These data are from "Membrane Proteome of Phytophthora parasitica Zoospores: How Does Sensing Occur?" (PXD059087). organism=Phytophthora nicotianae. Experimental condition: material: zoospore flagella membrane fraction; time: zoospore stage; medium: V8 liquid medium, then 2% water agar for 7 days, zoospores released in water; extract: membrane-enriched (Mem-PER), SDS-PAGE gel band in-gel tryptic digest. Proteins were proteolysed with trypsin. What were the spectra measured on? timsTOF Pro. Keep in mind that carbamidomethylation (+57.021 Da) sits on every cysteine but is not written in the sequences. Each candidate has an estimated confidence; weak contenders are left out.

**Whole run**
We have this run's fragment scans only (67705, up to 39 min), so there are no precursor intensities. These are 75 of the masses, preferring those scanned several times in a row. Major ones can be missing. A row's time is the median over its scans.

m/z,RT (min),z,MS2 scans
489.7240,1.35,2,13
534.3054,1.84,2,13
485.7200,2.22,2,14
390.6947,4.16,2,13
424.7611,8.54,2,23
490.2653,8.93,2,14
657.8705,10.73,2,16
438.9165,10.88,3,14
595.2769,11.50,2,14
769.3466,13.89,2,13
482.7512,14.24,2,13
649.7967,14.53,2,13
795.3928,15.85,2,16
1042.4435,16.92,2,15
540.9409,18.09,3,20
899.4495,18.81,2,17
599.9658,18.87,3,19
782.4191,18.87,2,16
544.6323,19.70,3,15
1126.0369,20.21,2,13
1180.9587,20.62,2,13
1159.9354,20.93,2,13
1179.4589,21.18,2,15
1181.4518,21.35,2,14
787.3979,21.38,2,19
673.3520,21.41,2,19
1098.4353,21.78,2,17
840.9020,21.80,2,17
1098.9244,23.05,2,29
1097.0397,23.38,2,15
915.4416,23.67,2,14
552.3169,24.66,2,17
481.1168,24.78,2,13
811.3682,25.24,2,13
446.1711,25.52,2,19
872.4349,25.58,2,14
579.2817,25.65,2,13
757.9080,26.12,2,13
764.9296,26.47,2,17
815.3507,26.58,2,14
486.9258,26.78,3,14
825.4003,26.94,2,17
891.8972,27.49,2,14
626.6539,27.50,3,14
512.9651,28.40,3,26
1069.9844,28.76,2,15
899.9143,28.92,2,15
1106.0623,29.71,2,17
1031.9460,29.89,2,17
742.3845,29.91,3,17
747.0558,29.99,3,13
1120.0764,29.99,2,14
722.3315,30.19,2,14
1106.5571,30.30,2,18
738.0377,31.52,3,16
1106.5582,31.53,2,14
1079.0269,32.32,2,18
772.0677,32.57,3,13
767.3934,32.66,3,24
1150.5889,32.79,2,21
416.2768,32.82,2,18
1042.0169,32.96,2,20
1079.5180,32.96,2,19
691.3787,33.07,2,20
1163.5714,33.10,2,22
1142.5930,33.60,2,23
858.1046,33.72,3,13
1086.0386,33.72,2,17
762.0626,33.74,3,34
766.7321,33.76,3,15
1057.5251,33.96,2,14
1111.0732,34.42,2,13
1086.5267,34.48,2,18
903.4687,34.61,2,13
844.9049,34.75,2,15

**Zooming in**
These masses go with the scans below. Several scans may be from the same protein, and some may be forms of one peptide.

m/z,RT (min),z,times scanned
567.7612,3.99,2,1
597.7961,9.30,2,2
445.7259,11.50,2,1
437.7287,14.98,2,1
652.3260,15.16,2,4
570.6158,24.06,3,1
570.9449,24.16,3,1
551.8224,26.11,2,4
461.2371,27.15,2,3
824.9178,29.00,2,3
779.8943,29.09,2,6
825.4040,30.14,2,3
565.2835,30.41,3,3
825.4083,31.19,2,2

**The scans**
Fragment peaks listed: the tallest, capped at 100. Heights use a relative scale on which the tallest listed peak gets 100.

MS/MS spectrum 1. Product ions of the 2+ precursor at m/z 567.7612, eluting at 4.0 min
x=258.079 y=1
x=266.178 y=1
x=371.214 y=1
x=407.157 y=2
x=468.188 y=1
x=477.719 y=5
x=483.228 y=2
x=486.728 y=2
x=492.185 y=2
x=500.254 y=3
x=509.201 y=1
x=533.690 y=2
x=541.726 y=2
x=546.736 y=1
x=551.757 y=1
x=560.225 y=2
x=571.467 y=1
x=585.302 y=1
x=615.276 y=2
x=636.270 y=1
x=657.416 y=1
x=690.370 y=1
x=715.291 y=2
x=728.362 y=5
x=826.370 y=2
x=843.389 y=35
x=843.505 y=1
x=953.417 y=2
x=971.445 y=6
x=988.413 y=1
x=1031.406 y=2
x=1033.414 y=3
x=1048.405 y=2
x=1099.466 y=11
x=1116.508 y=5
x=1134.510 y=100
First choice: YQDLDESHK
Probability correct: 98%
Protein: Calcium-transporting ATPase (AM587_10007130, A0A0W8DZR8)
Peak assignments:
1134.510 → prec+
843.389 → y7+
971.445 → y8+
477.719 → y8-NH3++
728.362 → y6+
500.254 → y4+
615.276 → y5+
953.417 → y8-H2O+
826.370 → y7-NH3+
483.228 → y4-NH3+
407.157 → b3+
988.413 → b8+

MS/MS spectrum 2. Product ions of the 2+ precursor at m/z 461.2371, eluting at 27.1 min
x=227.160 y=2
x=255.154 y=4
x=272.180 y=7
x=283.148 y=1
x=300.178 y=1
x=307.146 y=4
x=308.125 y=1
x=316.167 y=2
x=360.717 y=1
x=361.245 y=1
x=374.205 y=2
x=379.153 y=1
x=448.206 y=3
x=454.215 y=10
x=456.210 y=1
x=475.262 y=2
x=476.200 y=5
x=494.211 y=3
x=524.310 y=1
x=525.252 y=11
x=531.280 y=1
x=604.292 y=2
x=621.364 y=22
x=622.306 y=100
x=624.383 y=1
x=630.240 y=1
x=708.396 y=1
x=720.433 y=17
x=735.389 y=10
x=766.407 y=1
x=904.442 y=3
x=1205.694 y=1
First choice: WLPAFCK
Probability correct: 99%
Protein: Calcium-transporting ATPase (AM587_10007130, A0A0W8DZR8)
Peak assignments:
622.306 → y5+
525.252 → y4+
735.389 → y6+
454.215 → y3+
272.180 → a2+
476.200 → PAFC internal
307.146 → y2+
316.167 → PAF internal

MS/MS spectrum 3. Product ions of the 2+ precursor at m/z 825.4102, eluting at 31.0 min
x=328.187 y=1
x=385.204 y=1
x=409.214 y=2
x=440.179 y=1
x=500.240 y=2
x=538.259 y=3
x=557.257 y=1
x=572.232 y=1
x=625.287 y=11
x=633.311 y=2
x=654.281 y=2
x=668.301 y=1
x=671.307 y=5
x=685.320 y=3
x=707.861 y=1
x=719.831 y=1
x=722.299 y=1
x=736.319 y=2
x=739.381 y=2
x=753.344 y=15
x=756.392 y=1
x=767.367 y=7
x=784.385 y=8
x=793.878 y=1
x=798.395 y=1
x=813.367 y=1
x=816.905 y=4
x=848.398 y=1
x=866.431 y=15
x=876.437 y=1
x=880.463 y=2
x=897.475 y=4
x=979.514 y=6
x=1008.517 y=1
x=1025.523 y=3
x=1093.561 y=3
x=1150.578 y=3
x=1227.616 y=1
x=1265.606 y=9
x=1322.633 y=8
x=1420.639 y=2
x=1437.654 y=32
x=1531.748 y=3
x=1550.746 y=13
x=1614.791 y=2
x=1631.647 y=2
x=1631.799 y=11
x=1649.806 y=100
First choice: VLDGN[Deamidated]GNIIQSEFDK
Probability correct: 99%
Protein: Calcium-transporting ATPase (AM587_10007130, A0A0W8DZR8)
Peak assignments:
1649.806 → prec+
1437.654 → y13+
753.344 → y6+
866.431 → y7+
1550.746 → y14+
625.287 → y5+
1265.606 → y11+
784.385 → b8+
1322.633 → y12+
767.367 → b8-NH3+
979.514 → y8+
671.307 → b7+
816.905 → prec-NH3++
897.475 → b9+
1093.561 → y9+
1150.578 → y10+
538.259 → y4+
1025.523 → b10+
880.463 → b9-NH3+
409.214 → y3+
736.319 → y6-NH3+
1420.639 → y13-NH3+
633.311 → y11++
654.281 → b7-NH3+
500.240 → b5+
557.257 → b6+
1008.517 → b10-NH3+
385.204 → b4+
328.187 → b3+
756.392 → a8+

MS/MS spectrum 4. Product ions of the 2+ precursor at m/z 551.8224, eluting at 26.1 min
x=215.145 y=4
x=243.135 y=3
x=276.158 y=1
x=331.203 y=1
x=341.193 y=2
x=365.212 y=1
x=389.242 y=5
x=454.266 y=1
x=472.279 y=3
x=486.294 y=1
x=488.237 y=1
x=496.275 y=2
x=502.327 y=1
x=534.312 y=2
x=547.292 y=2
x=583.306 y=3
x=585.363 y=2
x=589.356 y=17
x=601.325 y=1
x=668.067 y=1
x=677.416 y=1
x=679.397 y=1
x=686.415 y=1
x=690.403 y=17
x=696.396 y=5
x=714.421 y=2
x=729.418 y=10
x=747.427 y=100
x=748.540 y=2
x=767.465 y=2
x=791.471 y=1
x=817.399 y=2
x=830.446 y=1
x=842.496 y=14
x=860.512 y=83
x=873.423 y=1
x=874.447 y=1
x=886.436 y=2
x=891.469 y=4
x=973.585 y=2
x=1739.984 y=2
First choice: EIIGTSIIEK
Probability correct: 99%
Protein: Calcium-transporting ATPase (AM587_10007130, A0A0W8DZR8)
Peak assignments:
747.427 → y7+
860.512 → y8+
690.403 → y6+
589.356 → y5+
842.496 → y8-H2O+
729.418 → y7-H2O+
389.242 → y3+
696.396 → b7-H2O+
583.306 → b6-H2O+
243.135 → b2+
496.275 → b5-H2O+
973.585 → y9+
502.327 → y4+
365.212 → y7-H2O++
601.325 → b6+
276.158 → y2+

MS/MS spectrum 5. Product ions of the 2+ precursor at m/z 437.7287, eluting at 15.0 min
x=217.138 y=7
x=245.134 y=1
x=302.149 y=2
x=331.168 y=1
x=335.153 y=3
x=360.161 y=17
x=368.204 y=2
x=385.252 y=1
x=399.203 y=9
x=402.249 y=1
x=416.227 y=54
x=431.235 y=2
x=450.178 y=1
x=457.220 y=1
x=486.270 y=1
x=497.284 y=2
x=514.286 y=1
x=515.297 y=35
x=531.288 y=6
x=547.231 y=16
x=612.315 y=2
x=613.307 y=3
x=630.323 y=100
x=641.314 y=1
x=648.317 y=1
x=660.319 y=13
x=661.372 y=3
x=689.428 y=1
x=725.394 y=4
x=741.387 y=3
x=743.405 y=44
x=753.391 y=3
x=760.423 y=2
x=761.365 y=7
First choice: MLDVPSGR
Probability correct: 99%
Protein: Calcium-transporting ATPase (AM587_10007130, A0A0W8DZR8)
Peak assignments:
630.323 → y6+
416.227 → y4+
743.405 → y7+
515.297 → y5+
360.161 → b3+
399.203 → y4-NH3+
217.138 → a2+
725.394 → y7-H2O+
302.149 → y3-NH3+
497.284 → y5-H2O+
612.315 → y6-H2O+
245.134 → b2+

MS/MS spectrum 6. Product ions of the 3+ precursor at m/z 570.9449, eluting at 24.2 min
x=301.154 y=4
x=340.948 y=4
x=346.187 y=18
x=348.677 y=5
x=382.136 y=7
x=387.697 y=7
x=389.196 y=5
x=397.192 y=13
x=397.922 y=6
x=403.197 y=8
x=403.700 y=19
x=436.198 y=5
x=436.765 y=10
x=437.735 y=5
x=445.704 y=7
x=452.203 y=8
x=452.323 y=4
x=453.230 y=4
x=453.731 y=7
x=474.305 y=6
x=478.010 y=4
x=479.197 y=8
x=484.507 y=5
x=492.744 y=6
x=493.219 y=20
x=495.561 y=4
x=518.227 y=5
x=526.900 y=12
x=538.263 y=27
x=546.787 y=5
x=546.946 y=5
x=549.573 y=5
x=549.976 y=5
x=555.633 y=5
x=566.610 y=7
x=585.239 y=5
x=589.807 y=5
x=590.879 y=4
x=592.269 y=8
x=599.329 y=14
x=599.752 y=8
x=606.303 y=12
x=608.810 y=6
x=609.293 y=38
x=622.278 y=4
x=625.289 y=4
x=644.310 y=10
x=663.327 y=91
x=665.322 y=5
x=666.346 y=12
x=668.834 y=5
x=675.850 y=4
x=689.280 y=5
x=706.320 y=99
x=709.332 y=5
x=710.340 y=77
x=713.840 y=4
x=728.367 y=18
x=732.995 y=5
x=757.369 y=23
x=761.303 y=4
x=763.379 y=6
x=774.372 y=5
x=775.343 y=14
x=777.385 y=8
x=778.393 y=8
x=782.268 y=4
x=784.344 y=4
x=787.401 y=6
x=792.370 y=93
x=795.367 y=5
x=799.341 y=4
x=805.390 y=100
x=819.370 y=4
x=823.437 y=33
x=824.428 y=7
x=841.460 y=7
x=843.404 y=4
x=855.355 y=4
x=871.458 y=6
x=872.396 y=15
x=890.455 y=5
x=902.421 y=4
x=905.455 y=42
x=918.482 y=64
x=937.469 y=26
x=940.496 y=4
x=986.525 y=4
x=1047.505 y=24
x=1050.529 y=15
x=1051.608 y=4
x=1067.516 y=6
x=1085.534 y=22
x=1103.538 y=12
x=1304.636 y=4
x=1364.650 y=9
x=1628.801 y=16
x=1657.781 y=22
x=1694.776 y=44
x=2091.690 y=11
First choice: IHDEPNVLEGLM[Oxidation]GNR via the M+1 peak
Probability correct: 90%
Protein: Calcium-transporting ATPase (AM587_10007130, A0A0W8DZR8)
Peak assignments:
805.390 → b7+
706.320 → b6+
792.370 → y7+
663.327 → y6+
918.482 → b8+
905.455 → y8+
1047.505 → b9+
493.219 → y4+
403.700 → b7++ 13C
346.187 → y3+
728.367 → y7-CH4SO+
775.343 → y7-NH3+
599.329 → y6-CH4SO+
606.303 → y5+
1364.650 → b12+
403.197 → b7++
592.269 → b5+
453.731 → y8++ 13C
841.460 → y8-CH4SO+
382.136 → HDE internal
689.280 → b6-NH3+
453.230 → y8++
986.525 → y9-H2O+

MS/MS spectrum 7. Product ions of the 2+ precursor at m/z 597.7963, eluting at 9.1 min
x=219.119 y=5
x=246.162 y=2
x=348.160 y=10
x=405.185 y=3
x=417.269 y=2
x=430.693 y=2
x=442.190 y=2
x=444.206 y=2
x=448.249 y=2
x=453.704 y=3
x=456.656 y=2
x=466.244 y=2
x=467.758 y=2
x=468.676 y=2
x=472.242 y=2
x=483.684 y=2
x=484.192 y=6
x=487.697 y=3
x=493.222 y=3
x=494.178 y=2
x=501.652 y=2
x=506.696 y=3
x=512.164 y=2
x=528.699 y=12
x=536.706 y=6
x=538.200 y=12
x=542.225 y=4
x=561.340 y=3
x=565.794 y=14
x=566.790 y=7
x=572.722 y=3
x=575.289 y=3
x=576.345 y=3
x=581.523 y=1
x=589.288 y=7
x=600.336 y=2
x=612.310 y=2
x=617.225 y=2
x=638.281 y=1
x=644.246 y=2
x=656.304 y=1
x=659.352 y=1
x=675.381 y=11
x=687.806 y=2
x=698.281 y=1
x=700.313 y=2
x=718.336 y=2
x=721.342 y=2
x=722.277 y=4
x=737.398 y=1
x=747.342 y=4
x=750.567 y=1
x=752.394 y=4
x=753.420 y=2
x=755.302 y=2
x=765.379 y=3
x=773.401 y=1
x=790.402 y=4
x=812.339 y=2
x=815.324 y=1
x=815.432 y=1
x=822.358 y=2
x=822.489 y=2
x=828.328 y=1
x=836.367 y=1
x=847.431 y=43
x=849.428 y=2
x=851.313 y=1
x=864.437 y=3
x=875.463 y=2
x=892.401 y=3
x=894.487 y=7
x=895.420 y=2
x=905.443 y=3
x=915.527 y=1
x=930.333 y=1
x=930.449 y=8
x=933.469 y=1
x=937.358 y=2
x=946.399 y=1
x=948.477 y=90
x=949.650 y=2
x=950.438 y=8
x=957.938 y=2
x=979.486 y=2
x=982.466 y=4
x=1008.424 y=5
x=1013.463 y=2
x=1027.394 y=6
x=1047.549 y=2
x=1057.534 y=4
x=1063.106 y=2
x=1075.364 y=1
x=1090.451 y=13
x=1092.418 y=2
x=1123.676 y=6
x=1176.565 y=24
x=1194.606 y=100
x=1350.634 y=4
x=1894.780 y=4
First choice: M[Oxidation]VTGDNITTAR
Probability correct: 99%
Protein: Calcium-transporting ATPase (AM587_10007130, A0A0W8DZR8)
Peak assignments:
948.477 → y9+
847.431 → y8+
565.794 → prec-CH4SO++
675.381 → y6+
348.160 → b3+
589.288 → prec-NH3++
219.119 → a2+
747.342 → b7+
790.402 → y7+
561.340 → y5+
405.185 → b4+
448.249 → y4+
617.225 → b6-NH3+
1047.549 → y10+

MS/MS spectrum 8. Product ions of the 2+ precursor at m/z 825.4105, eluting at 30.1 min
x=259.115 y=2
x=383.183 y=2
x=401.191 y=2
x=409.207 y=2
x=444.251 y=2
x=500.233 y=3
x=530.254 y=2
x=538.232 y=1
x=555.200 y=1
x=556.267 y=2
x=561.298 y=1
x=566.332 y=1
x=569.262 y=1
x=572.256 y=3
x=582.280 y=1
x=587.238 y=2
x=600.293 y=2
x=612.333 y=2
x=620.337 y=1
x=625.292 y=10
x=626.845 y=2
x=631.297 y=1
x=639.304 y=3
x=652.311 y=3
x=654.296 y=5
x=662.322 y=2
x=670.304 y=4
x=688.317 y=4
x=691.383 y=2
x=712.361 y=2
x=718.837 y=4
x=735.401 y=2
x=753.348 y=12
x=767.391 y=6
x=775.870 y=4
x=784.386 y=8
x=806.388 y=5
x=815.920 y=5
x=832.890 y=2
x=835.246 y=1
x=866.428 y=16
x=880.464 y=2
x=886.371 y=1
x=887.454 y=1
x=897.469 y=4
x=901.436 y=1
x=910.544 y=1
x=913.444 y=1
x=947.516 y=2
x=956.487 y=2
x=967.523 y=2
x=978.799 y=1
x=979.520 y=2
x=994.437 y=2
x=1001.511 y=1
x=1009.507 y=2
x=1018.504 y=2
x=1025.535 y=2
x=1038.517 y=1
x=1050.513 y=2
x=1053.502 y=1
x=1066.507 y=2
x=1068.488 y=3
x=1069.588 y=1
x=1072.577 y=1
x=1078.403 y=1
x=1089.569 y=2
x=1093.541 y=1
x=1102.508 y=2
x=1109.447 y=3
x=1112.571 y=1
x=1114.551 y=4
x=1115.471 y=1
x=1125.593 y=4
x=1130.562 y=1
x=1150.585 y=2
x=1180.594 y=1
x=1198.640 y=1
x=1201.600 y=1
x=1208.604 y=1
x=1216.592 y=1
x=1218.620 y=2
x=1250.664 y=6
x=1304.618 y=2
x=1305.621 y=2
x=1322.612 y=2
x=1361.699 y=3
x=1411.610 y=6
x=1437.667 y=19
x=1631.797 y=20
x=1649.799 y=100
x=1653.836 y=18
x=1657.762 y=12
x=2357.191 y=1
The same precursor as scan 3. Recurring here: scan 3's y5+, y6+, y7+, y8+, y9+, y10+, y12+ and y13+.
First choice: VLDGN[Deamidated]GNIIQSEFDK
Probability correct: 95%
Protein: Calcium-transporting ATPase (AM587_10007130, A0A0W8DZR8)
Peak assignments:
1649.799 → prec+
1437.667 → y13+
866.428 → y7+
753.348 → y6+
625.292 → y5+
784.386 → b8+
897.469 → b9+
775.870 → y14++
500.233 → b5+
1322.612 → y12+
979.520 → y8+
1305.621 → y12-NH3+
1025.535 → b10+
1304.618 → y12-H2O+
409.207 → y3+
1150.585 → y10+
1093.541 → y9+
1112.571 → b11+

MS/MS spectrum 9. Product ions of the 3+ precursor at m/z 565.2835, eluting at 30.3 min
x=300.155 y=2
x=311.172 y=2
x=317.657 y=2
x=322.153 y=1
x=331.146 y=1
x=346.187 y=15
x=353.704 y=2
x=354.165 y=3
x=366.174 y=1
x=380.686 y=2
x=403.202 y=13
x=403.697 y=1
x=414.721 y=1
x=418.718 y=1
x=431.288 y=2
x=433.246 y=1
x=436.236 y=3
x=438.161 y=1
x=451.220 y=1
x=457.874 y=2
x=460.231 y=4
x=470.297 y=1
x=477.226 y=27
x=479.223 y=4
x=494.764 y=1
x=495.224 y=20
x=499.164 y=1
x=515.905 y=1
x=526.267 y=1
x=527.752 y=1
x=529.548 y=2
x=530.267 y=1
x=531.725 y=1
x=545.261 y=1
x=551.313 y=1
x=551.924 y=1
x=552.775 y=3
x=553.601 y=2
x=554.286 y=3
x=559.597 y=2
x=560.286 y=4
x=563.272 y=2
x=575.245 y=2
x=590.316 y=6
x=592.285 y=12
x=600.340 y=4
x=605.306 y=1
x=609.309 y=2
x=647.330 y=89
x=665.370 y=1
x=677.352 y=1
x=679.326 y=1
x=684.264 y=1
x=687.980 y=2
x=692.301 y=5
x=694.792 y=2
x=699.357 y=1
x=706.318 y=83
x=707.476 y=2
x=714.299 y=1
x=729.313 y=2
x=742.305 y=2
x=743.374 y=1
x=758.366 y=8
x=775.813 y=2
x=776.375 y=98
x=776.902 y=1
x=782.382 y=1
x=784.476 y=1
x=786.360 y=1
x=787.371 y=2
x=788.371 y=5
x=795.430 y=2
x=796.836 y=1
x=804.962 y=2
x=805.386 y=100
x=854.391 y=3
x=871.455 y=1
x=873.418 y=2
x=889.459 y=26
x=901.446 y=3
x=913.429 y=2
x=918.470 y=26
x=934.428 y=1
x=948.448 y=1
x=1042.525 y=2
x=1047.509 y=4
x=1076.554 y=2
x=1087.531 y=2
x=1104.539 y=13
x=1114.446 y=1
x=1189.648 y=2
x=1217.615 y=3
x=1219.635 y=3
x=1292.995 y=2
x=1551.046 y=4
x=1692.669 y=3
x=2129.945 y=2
First choice: IHDEPNVLEGLMGNR
Probability correct: 99%
Protein: Calcium-transporting ATPase (AM587_10007130, A0A0W8DZR8)
Peak assignments:
805.386 → b7+
776.375 → y7+
647.330 → y6+
706.318 → b6+
477.226 → y4+
918.470 → b8+
889.459 → y8+
495.224 → b4+
346.187 → y3+
1104.539 → b10+
403.202 → b7++
758.366 → y7-H2O+
590.316 → y5+
788.371 → b7-NH3+
1047.509 → b9+
552.775 → b10++
901.446 → b8-NH3+
1217.615 → b11+
609.309 → b11++
787.371 → b7-H2O+
559.597 → prec-NH3+++
311.172 → PNV internal
300.155 → LEG internal
451.220 → b8-NH3++
494.764 → y9++
366.174 → b3+
871.455 → y8-H2O+

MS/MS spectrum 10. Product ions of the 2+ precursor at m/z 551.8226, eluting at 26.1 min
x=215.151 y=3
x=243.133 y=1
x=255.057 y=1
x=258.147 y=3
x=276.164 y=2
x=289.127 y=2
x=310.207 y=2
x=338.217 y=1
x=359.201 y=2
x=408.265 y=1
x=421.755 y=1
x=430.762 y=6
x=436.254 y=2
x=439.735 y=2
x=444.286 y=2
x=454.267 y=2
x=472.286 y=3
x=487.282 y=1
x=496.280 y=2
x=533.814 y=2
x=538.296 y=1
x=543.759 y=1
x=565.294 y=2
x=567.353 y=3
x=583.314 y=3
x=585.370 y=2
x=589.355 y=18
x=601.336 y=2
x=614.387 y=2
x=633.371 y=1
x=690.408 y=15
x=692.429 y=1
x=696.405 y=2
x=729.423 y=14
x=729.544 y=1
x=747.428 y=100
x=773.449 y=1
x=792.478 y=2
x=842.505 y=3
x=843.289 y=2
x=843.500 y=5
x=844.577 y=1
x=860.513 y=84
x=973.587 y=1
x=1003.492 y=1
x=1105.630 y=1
Same precursor as scan 4 and at about the same time. Shared peaks include that scan's b2+, y5+, y6+, y7+, y8+ and y9+.
First choice: EIIGTSIIEK
Probability correct: 99%
Protein: Calcium-transporting ATPase (AM587_10007130, A0A0W8DZR8)
Peak assignments:
747.428 → y7+
860.513 → y8+
589.355 → y5+
690.408 → y6+
729.423 → y7-H2O+
430.762 → y8++
842.505 → y8-H2O+
258.147 → y2-H2O+
583.314 → b6-H2O+
696.405 → b7-H2O+
496.280 → b5-H2O+
973.587 → y9+
421.755 → y8-H2O++
243.133 → b2+

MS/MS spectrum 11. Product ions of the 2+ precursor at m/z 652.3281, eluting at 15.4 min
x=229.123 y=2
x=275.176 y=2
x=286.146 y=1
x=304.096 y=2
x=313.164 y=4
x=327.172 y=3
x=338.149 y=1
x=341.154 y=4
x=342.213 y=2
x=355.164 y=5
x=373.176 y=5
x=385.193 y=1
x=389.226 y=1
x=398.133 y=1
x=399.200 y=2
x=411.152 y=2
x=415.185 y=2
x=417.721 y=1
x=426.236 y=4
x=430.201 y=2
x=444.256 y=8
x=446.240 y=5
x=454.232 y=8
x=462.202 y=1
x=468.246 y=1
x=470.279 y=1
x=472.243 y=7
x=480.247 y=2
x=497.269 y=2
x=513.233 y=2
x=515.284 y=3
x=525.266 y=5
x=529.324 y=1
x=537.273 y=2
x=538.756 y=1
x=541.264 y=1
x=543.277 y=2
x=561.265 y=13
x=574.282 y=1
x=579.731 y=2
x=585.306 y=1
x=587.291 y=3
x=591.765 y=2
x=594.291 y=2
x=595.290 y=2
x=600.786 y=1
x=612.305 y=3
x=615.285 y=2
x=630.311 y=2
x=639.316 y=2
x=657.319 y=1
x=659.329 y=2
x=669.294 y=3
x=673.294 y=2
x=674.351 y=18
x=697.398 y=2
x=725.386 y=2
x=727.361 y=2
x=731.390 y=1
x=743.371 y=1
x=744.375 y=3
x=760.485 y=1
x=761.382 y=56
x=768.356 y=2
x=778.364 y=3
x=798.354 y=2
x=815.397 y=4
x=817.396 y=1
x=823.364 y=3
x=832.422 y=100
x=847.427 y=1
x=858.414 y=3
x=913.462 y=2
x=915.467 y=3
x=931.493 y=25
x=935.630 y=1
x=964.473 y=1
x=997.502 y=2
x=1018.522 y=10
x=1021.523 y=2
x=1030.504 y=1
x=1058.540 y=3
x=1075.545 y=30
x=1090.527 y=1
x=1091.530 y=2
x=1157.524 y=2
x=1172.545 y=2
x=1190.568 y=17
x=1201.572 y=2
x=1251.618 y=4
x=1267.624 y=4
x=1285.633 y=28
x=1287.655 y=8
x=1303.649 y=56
First choice: LDGSVASLDGNQK
Probability correct: 99%
Protein: Calcium-transporting ATPase (AM587_10007130, A0A0W8DZR8)
Peak assignments:
832.422 → y8+
1303.649 → prec+
761.382 → y7+
1075.545 → y11+
931.493 → y9+
674.351 → y6+
1190.568 → y12+
561.265 → y5+
1018.522 → y10+
454.232 → b5-H2O+
472.243 → b5+
373.176 → b4+
446.240 → y4+
525.266 → b6-H2O+
355.164 → b4-H2O+
815.397 → y8-NH3+
612.305 → b7-H2O+
515.284 → a6+
858.414 → b9+
725.386 → b8-H2O+
543.277 → b6+
630.311 → b7+
275.176 → y2+
1172.545 → y12-H2O+
913.462 → y9-H2O+
229.123 → b2+
743.371 → y7-H2O+
657.319 → y6-NH3+
286.146 → b3+

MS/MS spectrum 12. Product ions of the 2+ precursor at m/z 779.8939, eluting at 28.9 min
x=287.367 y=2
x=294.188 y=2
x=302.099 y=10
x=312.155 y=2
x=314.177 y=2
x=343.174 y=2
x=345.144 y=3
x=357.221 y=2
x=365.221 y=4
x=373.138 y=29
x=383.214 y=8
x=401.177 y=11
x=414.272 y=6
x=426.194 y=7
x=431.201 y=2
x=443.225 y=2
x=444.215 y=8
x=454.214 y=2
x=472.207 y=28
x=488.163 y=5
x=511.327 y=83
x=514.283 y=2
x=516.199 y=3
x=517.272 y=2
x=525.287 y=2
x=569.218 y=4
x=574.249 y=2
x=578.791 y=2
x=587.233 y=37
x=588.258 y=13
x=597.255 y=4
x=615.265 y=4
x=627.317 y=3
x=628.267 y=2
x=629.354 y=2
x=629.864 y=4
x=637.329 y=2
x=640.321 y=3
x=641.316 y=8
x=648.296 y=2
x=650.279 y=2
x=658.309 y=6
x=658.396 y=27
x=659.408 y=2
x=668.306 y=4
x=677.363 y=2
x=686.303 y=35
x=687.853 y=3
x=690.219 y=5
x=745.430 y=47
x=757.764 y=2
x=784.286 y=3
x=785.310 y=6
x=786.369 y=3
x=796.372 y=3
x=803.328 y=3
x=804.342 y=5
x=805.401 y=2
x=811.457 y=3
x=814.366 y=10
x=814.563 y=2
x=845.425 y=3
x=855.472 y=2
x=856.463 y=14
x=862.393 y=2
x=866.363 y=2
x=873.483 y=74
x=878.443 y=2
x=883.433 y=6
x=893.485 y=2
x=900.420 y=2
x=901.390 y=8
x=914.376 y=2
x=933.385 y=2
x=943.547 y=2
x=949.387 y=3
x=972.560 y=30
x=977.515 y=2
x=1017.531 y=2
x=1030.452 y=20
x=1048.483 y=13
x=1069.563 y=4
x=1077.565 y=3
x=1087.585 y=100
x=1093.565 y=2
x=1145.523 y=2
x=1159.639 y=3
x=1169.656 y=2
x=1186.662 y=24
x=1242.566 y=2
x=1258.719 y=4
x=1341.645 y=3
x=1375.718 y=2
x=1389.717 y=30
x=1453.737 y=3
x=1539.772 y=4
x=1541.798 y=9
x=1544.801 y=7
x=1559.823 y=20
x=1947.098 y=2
First choice: DADAVDVQSFPPVAK
Probability correct: 99%
Protein: Calcium-transporting ATPase (AM587_10007130, A0A0W8DZR8)
Peak assignments:
1087.585 → y10+
511.327 → y5+
873.483 → y8+
745.430 → y7+
587.233 → b6+
686.303 → b7+
972.560 → y9+
373.138 → b4+
472.207 → b5+
658.396 → y6+
1186.662 → y11+
1030.452 → b10-H2O+
856.463 → y8-NH3+
1048.483 → b10+
302.099 → b3+
814.366 → b8+
901.390 → b9+
444.215 → a5+
658.309 → a7+
414.272 → y4+
569.218 → b6-H2O+
365.221 → PPVA internal
668.306 → b7-H2O+
1069.563 → y10-H2O+
786.369 → a8+
1341.645 → b13+
345.144 → a4+
1145.523 → b11+
629.354 → y12++
855.472 → y8-H2O+
1242.566 → b12+

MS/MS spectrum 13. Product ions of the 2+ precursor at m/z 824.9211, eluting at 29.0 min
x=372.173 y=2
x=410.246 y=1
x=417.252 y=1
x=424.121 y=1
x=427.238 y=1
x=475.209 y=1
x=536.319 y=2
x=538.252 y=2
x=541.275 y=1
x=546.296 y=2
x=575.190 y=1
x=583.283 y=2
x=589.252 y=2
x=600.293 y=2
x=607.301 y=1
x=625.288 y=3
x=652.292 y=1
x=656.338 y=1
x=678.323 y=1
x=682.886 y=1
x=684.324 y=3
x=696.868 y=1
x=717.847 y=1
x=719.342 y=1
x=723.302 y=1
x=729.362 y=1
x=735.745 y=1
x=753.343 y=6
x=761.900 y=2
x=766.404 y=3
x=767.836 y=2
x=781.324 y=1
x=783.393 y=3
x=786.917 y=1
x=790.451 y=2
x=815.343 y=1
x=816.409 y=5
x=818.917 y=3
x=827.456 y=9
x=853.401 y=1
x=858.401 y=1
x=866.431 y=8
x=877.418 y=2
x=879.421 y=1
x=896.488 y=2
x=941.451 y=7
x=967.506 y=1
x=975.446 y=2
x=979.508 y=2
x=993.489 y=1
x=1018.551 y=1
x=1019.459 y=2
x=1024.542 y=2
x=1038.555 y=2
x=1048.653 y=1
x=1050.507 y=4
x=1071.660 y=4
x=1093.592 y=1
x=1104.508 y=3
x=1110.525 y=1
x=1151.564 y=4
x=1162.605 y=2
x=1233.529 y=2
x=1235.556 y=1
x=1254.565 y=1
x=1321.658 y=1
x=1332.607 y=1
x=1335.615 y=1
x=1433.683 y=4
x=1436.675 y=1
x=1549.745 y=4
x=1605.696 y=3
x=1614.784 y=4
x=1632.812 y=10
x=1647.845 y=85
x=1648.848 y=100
Relative to scan 3, the neutral mass is about 0.98 Da lighter. Recurring here: scan 3's y4+, y5+, y6+, y7+ and y8+. Moved by the same mass: that scan's b8+ to 783.393, b9+ to 896.488, b10+ to 1024.542, y12+ to 1321.658, y13+ to 1436.675.
First choice: VLDGNGNIIQSEFDK
Probability correct: 90%
Protein: Calcium-transporting ATPase (AM587_10007130, A0A0W8DZR8)
Peak assignments:
866.431 → y7+
753.343 → y6+
816.409 → prec-NH3++
1549.745 → y14+
625.288 → y5+
783.393 → b8+
538.252 → y4+
979.508 → y8+
896.488 → b9+
1024.542 → b10+
1321.658 → y12+
1436.675 → y13+
652.292 → b7-H2O+
Probably co-isolated: VFAVEYDDGIDGPPR, 2+, precursor 825.40. Ions: b4+ 417.252, y5+ 541.275, b5+ 546.296, y12+ 1332.607

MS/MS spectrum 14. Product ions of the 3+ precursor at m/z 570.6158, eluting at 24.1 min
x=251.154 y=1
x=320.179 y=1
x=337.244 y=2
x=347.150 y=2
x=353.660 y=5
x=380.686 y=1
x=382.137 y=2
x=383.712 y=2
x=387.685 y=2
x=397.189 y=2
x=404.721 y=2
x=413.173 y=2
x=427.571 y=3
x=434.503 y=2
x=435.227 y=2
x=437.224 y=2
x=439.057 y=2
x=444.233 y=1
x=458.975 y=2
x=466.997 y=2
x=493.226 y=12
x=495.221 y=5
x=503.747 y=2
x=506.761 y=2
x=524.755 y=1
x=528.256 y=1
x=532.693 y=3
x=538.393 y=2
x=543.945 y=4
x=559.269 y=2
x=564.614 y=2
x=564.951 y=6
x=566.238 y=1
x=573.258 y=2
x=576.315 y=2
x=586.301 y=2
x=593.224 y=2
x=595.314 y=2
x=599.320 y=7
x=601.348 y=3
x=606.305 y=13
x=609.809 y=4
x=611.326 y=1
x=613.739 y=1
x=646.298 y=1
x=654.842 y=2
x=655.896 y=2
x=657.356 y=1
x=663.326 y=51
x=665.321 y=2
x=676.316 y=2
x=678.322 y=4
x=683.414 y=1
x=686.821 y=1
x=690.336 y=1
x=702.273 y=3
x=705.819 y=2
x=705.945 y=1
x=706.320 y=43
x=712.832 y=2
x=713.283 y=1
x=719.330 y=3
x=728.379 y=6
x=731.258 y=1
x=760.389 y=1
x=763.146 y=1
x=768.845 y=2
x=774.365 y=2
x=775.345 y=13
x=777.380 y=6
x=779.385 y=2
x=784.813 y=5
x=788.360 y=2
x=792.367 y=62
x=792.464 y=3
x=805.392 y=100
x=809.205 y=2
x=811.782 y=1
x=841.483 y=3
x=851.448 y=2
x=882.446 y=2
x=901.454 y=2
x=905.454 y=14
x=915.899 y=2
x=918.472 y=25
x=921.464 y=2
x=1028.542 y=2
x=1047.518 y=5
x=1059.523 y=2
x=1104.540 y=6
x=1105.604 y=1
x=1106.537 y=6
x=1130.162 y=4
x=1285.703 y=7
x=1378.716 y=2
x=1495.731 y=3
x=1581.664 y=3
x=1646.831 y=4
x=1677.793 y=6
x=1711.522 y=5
Compared with scan 9, the neutral mass is about 16.00 Da heavier. Recurring here: that scan's b4+, b6+, b7+, b8+, b9+ and b10+. Shifted by that mass: scan 9's y4+ to 493.226, y5+ to 606.305, y6+ to 663.326, y7+ to 792.367, y8+ to 905.454.
First choice: IHDEPNVLEGLM[Oxidation]GNR
Probability correct: 99%
Protein: Calcium-transporting ATPase (AM587_10007130, A0A0W8DZR8)
Peak assignments:
805.392 → b7+
792.367 → y7+
663.326 → y6+
706.320 → b6+
918.472 → b8+
905.454 → y8+
606.305 → y5+
775.345 → y7-NH3+
493.226 → y4+
1104.540 → b10+
495.221 → b4+
1047.518 → b9+
353.660 → b6++
678.322 → a6+
564.614 → prec-H2O+++
774.365 → y7-H2O+
382.137 → HDE internal
387.685 → y7-H2O++
788.360 → b7-NH3+
901.454 → b8-NH3+
646.298 → y6-NH3+
251.154 → b2+

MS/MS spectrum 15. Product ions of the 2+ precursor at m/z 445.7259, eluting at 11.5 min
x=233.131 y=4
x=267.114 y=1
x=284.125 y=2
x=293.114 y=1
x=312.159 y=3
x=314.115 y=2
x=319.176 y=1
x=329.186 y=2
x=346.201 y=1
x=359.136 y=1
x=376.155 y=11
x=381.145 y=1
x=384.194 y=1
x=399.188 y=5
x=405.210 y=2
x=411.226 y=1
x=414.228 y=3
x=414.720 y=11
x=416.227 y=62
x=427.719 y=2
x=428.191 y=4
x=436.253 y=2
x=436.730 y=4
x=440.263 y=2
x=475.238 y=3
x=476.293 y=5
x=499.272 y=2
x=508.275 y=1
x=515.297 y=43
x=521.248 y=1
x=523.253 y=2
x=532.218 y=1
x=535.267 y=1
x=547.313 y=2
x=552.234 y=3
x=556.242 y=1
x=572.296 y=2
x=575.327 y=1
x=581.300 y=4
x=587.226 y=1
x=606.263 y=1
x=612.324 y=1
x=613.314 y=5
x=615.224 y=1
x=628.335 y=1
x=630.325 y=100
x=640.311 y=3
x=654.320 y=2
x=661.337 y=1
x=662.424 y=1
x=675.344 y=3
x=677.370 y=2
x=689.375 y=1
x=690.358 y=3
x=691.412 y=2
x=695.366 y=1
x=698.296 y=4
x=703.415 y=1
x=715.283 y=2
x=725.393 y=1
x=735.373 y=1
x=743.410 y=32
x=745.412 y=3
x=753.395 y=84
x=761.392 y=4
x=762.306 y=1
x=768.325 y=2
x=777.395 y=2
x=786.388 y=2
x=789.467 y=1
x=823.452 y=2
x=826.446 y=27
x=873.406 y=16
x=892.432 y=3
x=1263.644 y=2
Compared with scan 5, this peptide measures about 15.99 Da heavier. The peaks in common include that scan's y4+, y5+, y6+ and y7+. Moved by the same mass: that scan's b3+ to 376.155.
First choice: M[Oxidation]LDVPSGR
Probability correct: 99%
Protein: Calcium-transporting ATPase (AM587_10007130, A0A0W8DZR8)
Peak assignments:
630.325 → y6+
416.227 → y4+
515.297 → y5+
743.410 → y7+
376.155 → b3+
399.188 → DVPS internal
233.131 → a2+
312.159 → b3-CH4SO+
411.226 → b4-CH4SO+
725.393 → y7-H2O+
319.176 → y3+

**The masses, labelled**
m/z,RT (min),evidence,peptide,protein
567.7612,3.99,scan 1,YQDLDESHK,Calcium-transporting ATPase (A0A0W8DZR8)
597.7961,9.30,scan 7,M[Oxidation]VTGDNITTAR,Calcium-transporting ATPase (A0A0W8DZR8)
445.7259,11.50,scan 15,M[Oxidation]LDVPSGR,Calcium-transporting ATPase (A0A0W8DZR8)
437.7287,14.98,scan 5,MLDVPSGR,Calcium-transporting ATPase (A0A0W8DZR8)
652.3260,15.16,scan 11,LDGSVASLDGNQK,Calcium-transporting ATPase (A0A0W8DZR8)
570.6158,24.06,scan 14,IHDEPNVLEGLM[Oxidation]GNR,Calcium-transporting ATPase (A0A0W8DZR8)
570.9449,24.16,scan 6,IHDEPNVLEGLM[Oxidation]GNR via the M+1 peak,Calcium-transporting ATPase (A0A0W8DZR8)
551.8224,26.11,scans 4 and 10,EIIGTSIIEK,Calcium-transporting ATPase (A0A0W8DZR8)
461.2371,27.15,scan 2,WLPAFCK,Calcium-transporting ATPase (A0A0W8DZR8)
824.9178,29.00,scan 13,VLDGNGNIIQSEFDK,Calcium-transporting ATPase (A0A0W8DZR8)
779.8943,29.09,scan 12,DADAVDVQSFPPVAK,Calcium-transporting ATPase (A0A0W8DZR8)
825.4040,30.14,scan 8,VLDGN[Deamidated]GNIIQSEFDK,Calcium-transporting ATPase (A0A0W8DZR8)
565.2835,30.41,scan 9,IHDEPNVLEGLMGNR,Calcium-transporting ATPase (A0A0W8DZR8)
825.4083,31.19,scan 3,VLDGN[Deamidated]GNIIQSEFDK,Calcium-transporting ATPase (A0A0W8DZR8)

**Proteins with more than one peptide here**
- Scans 1, 2, 3, 4, 5, 6, 7, 8, 9, 10, 11, 12, 13, 14 and 15: 9 peptides of Calcium-transporting ATPase (AM587_10007130, A0A0W8DZR8). These scans cover residues 560-582, 649-659, 686-700, 897-913, 941-955 and 1013-1034 of its 1048 residues.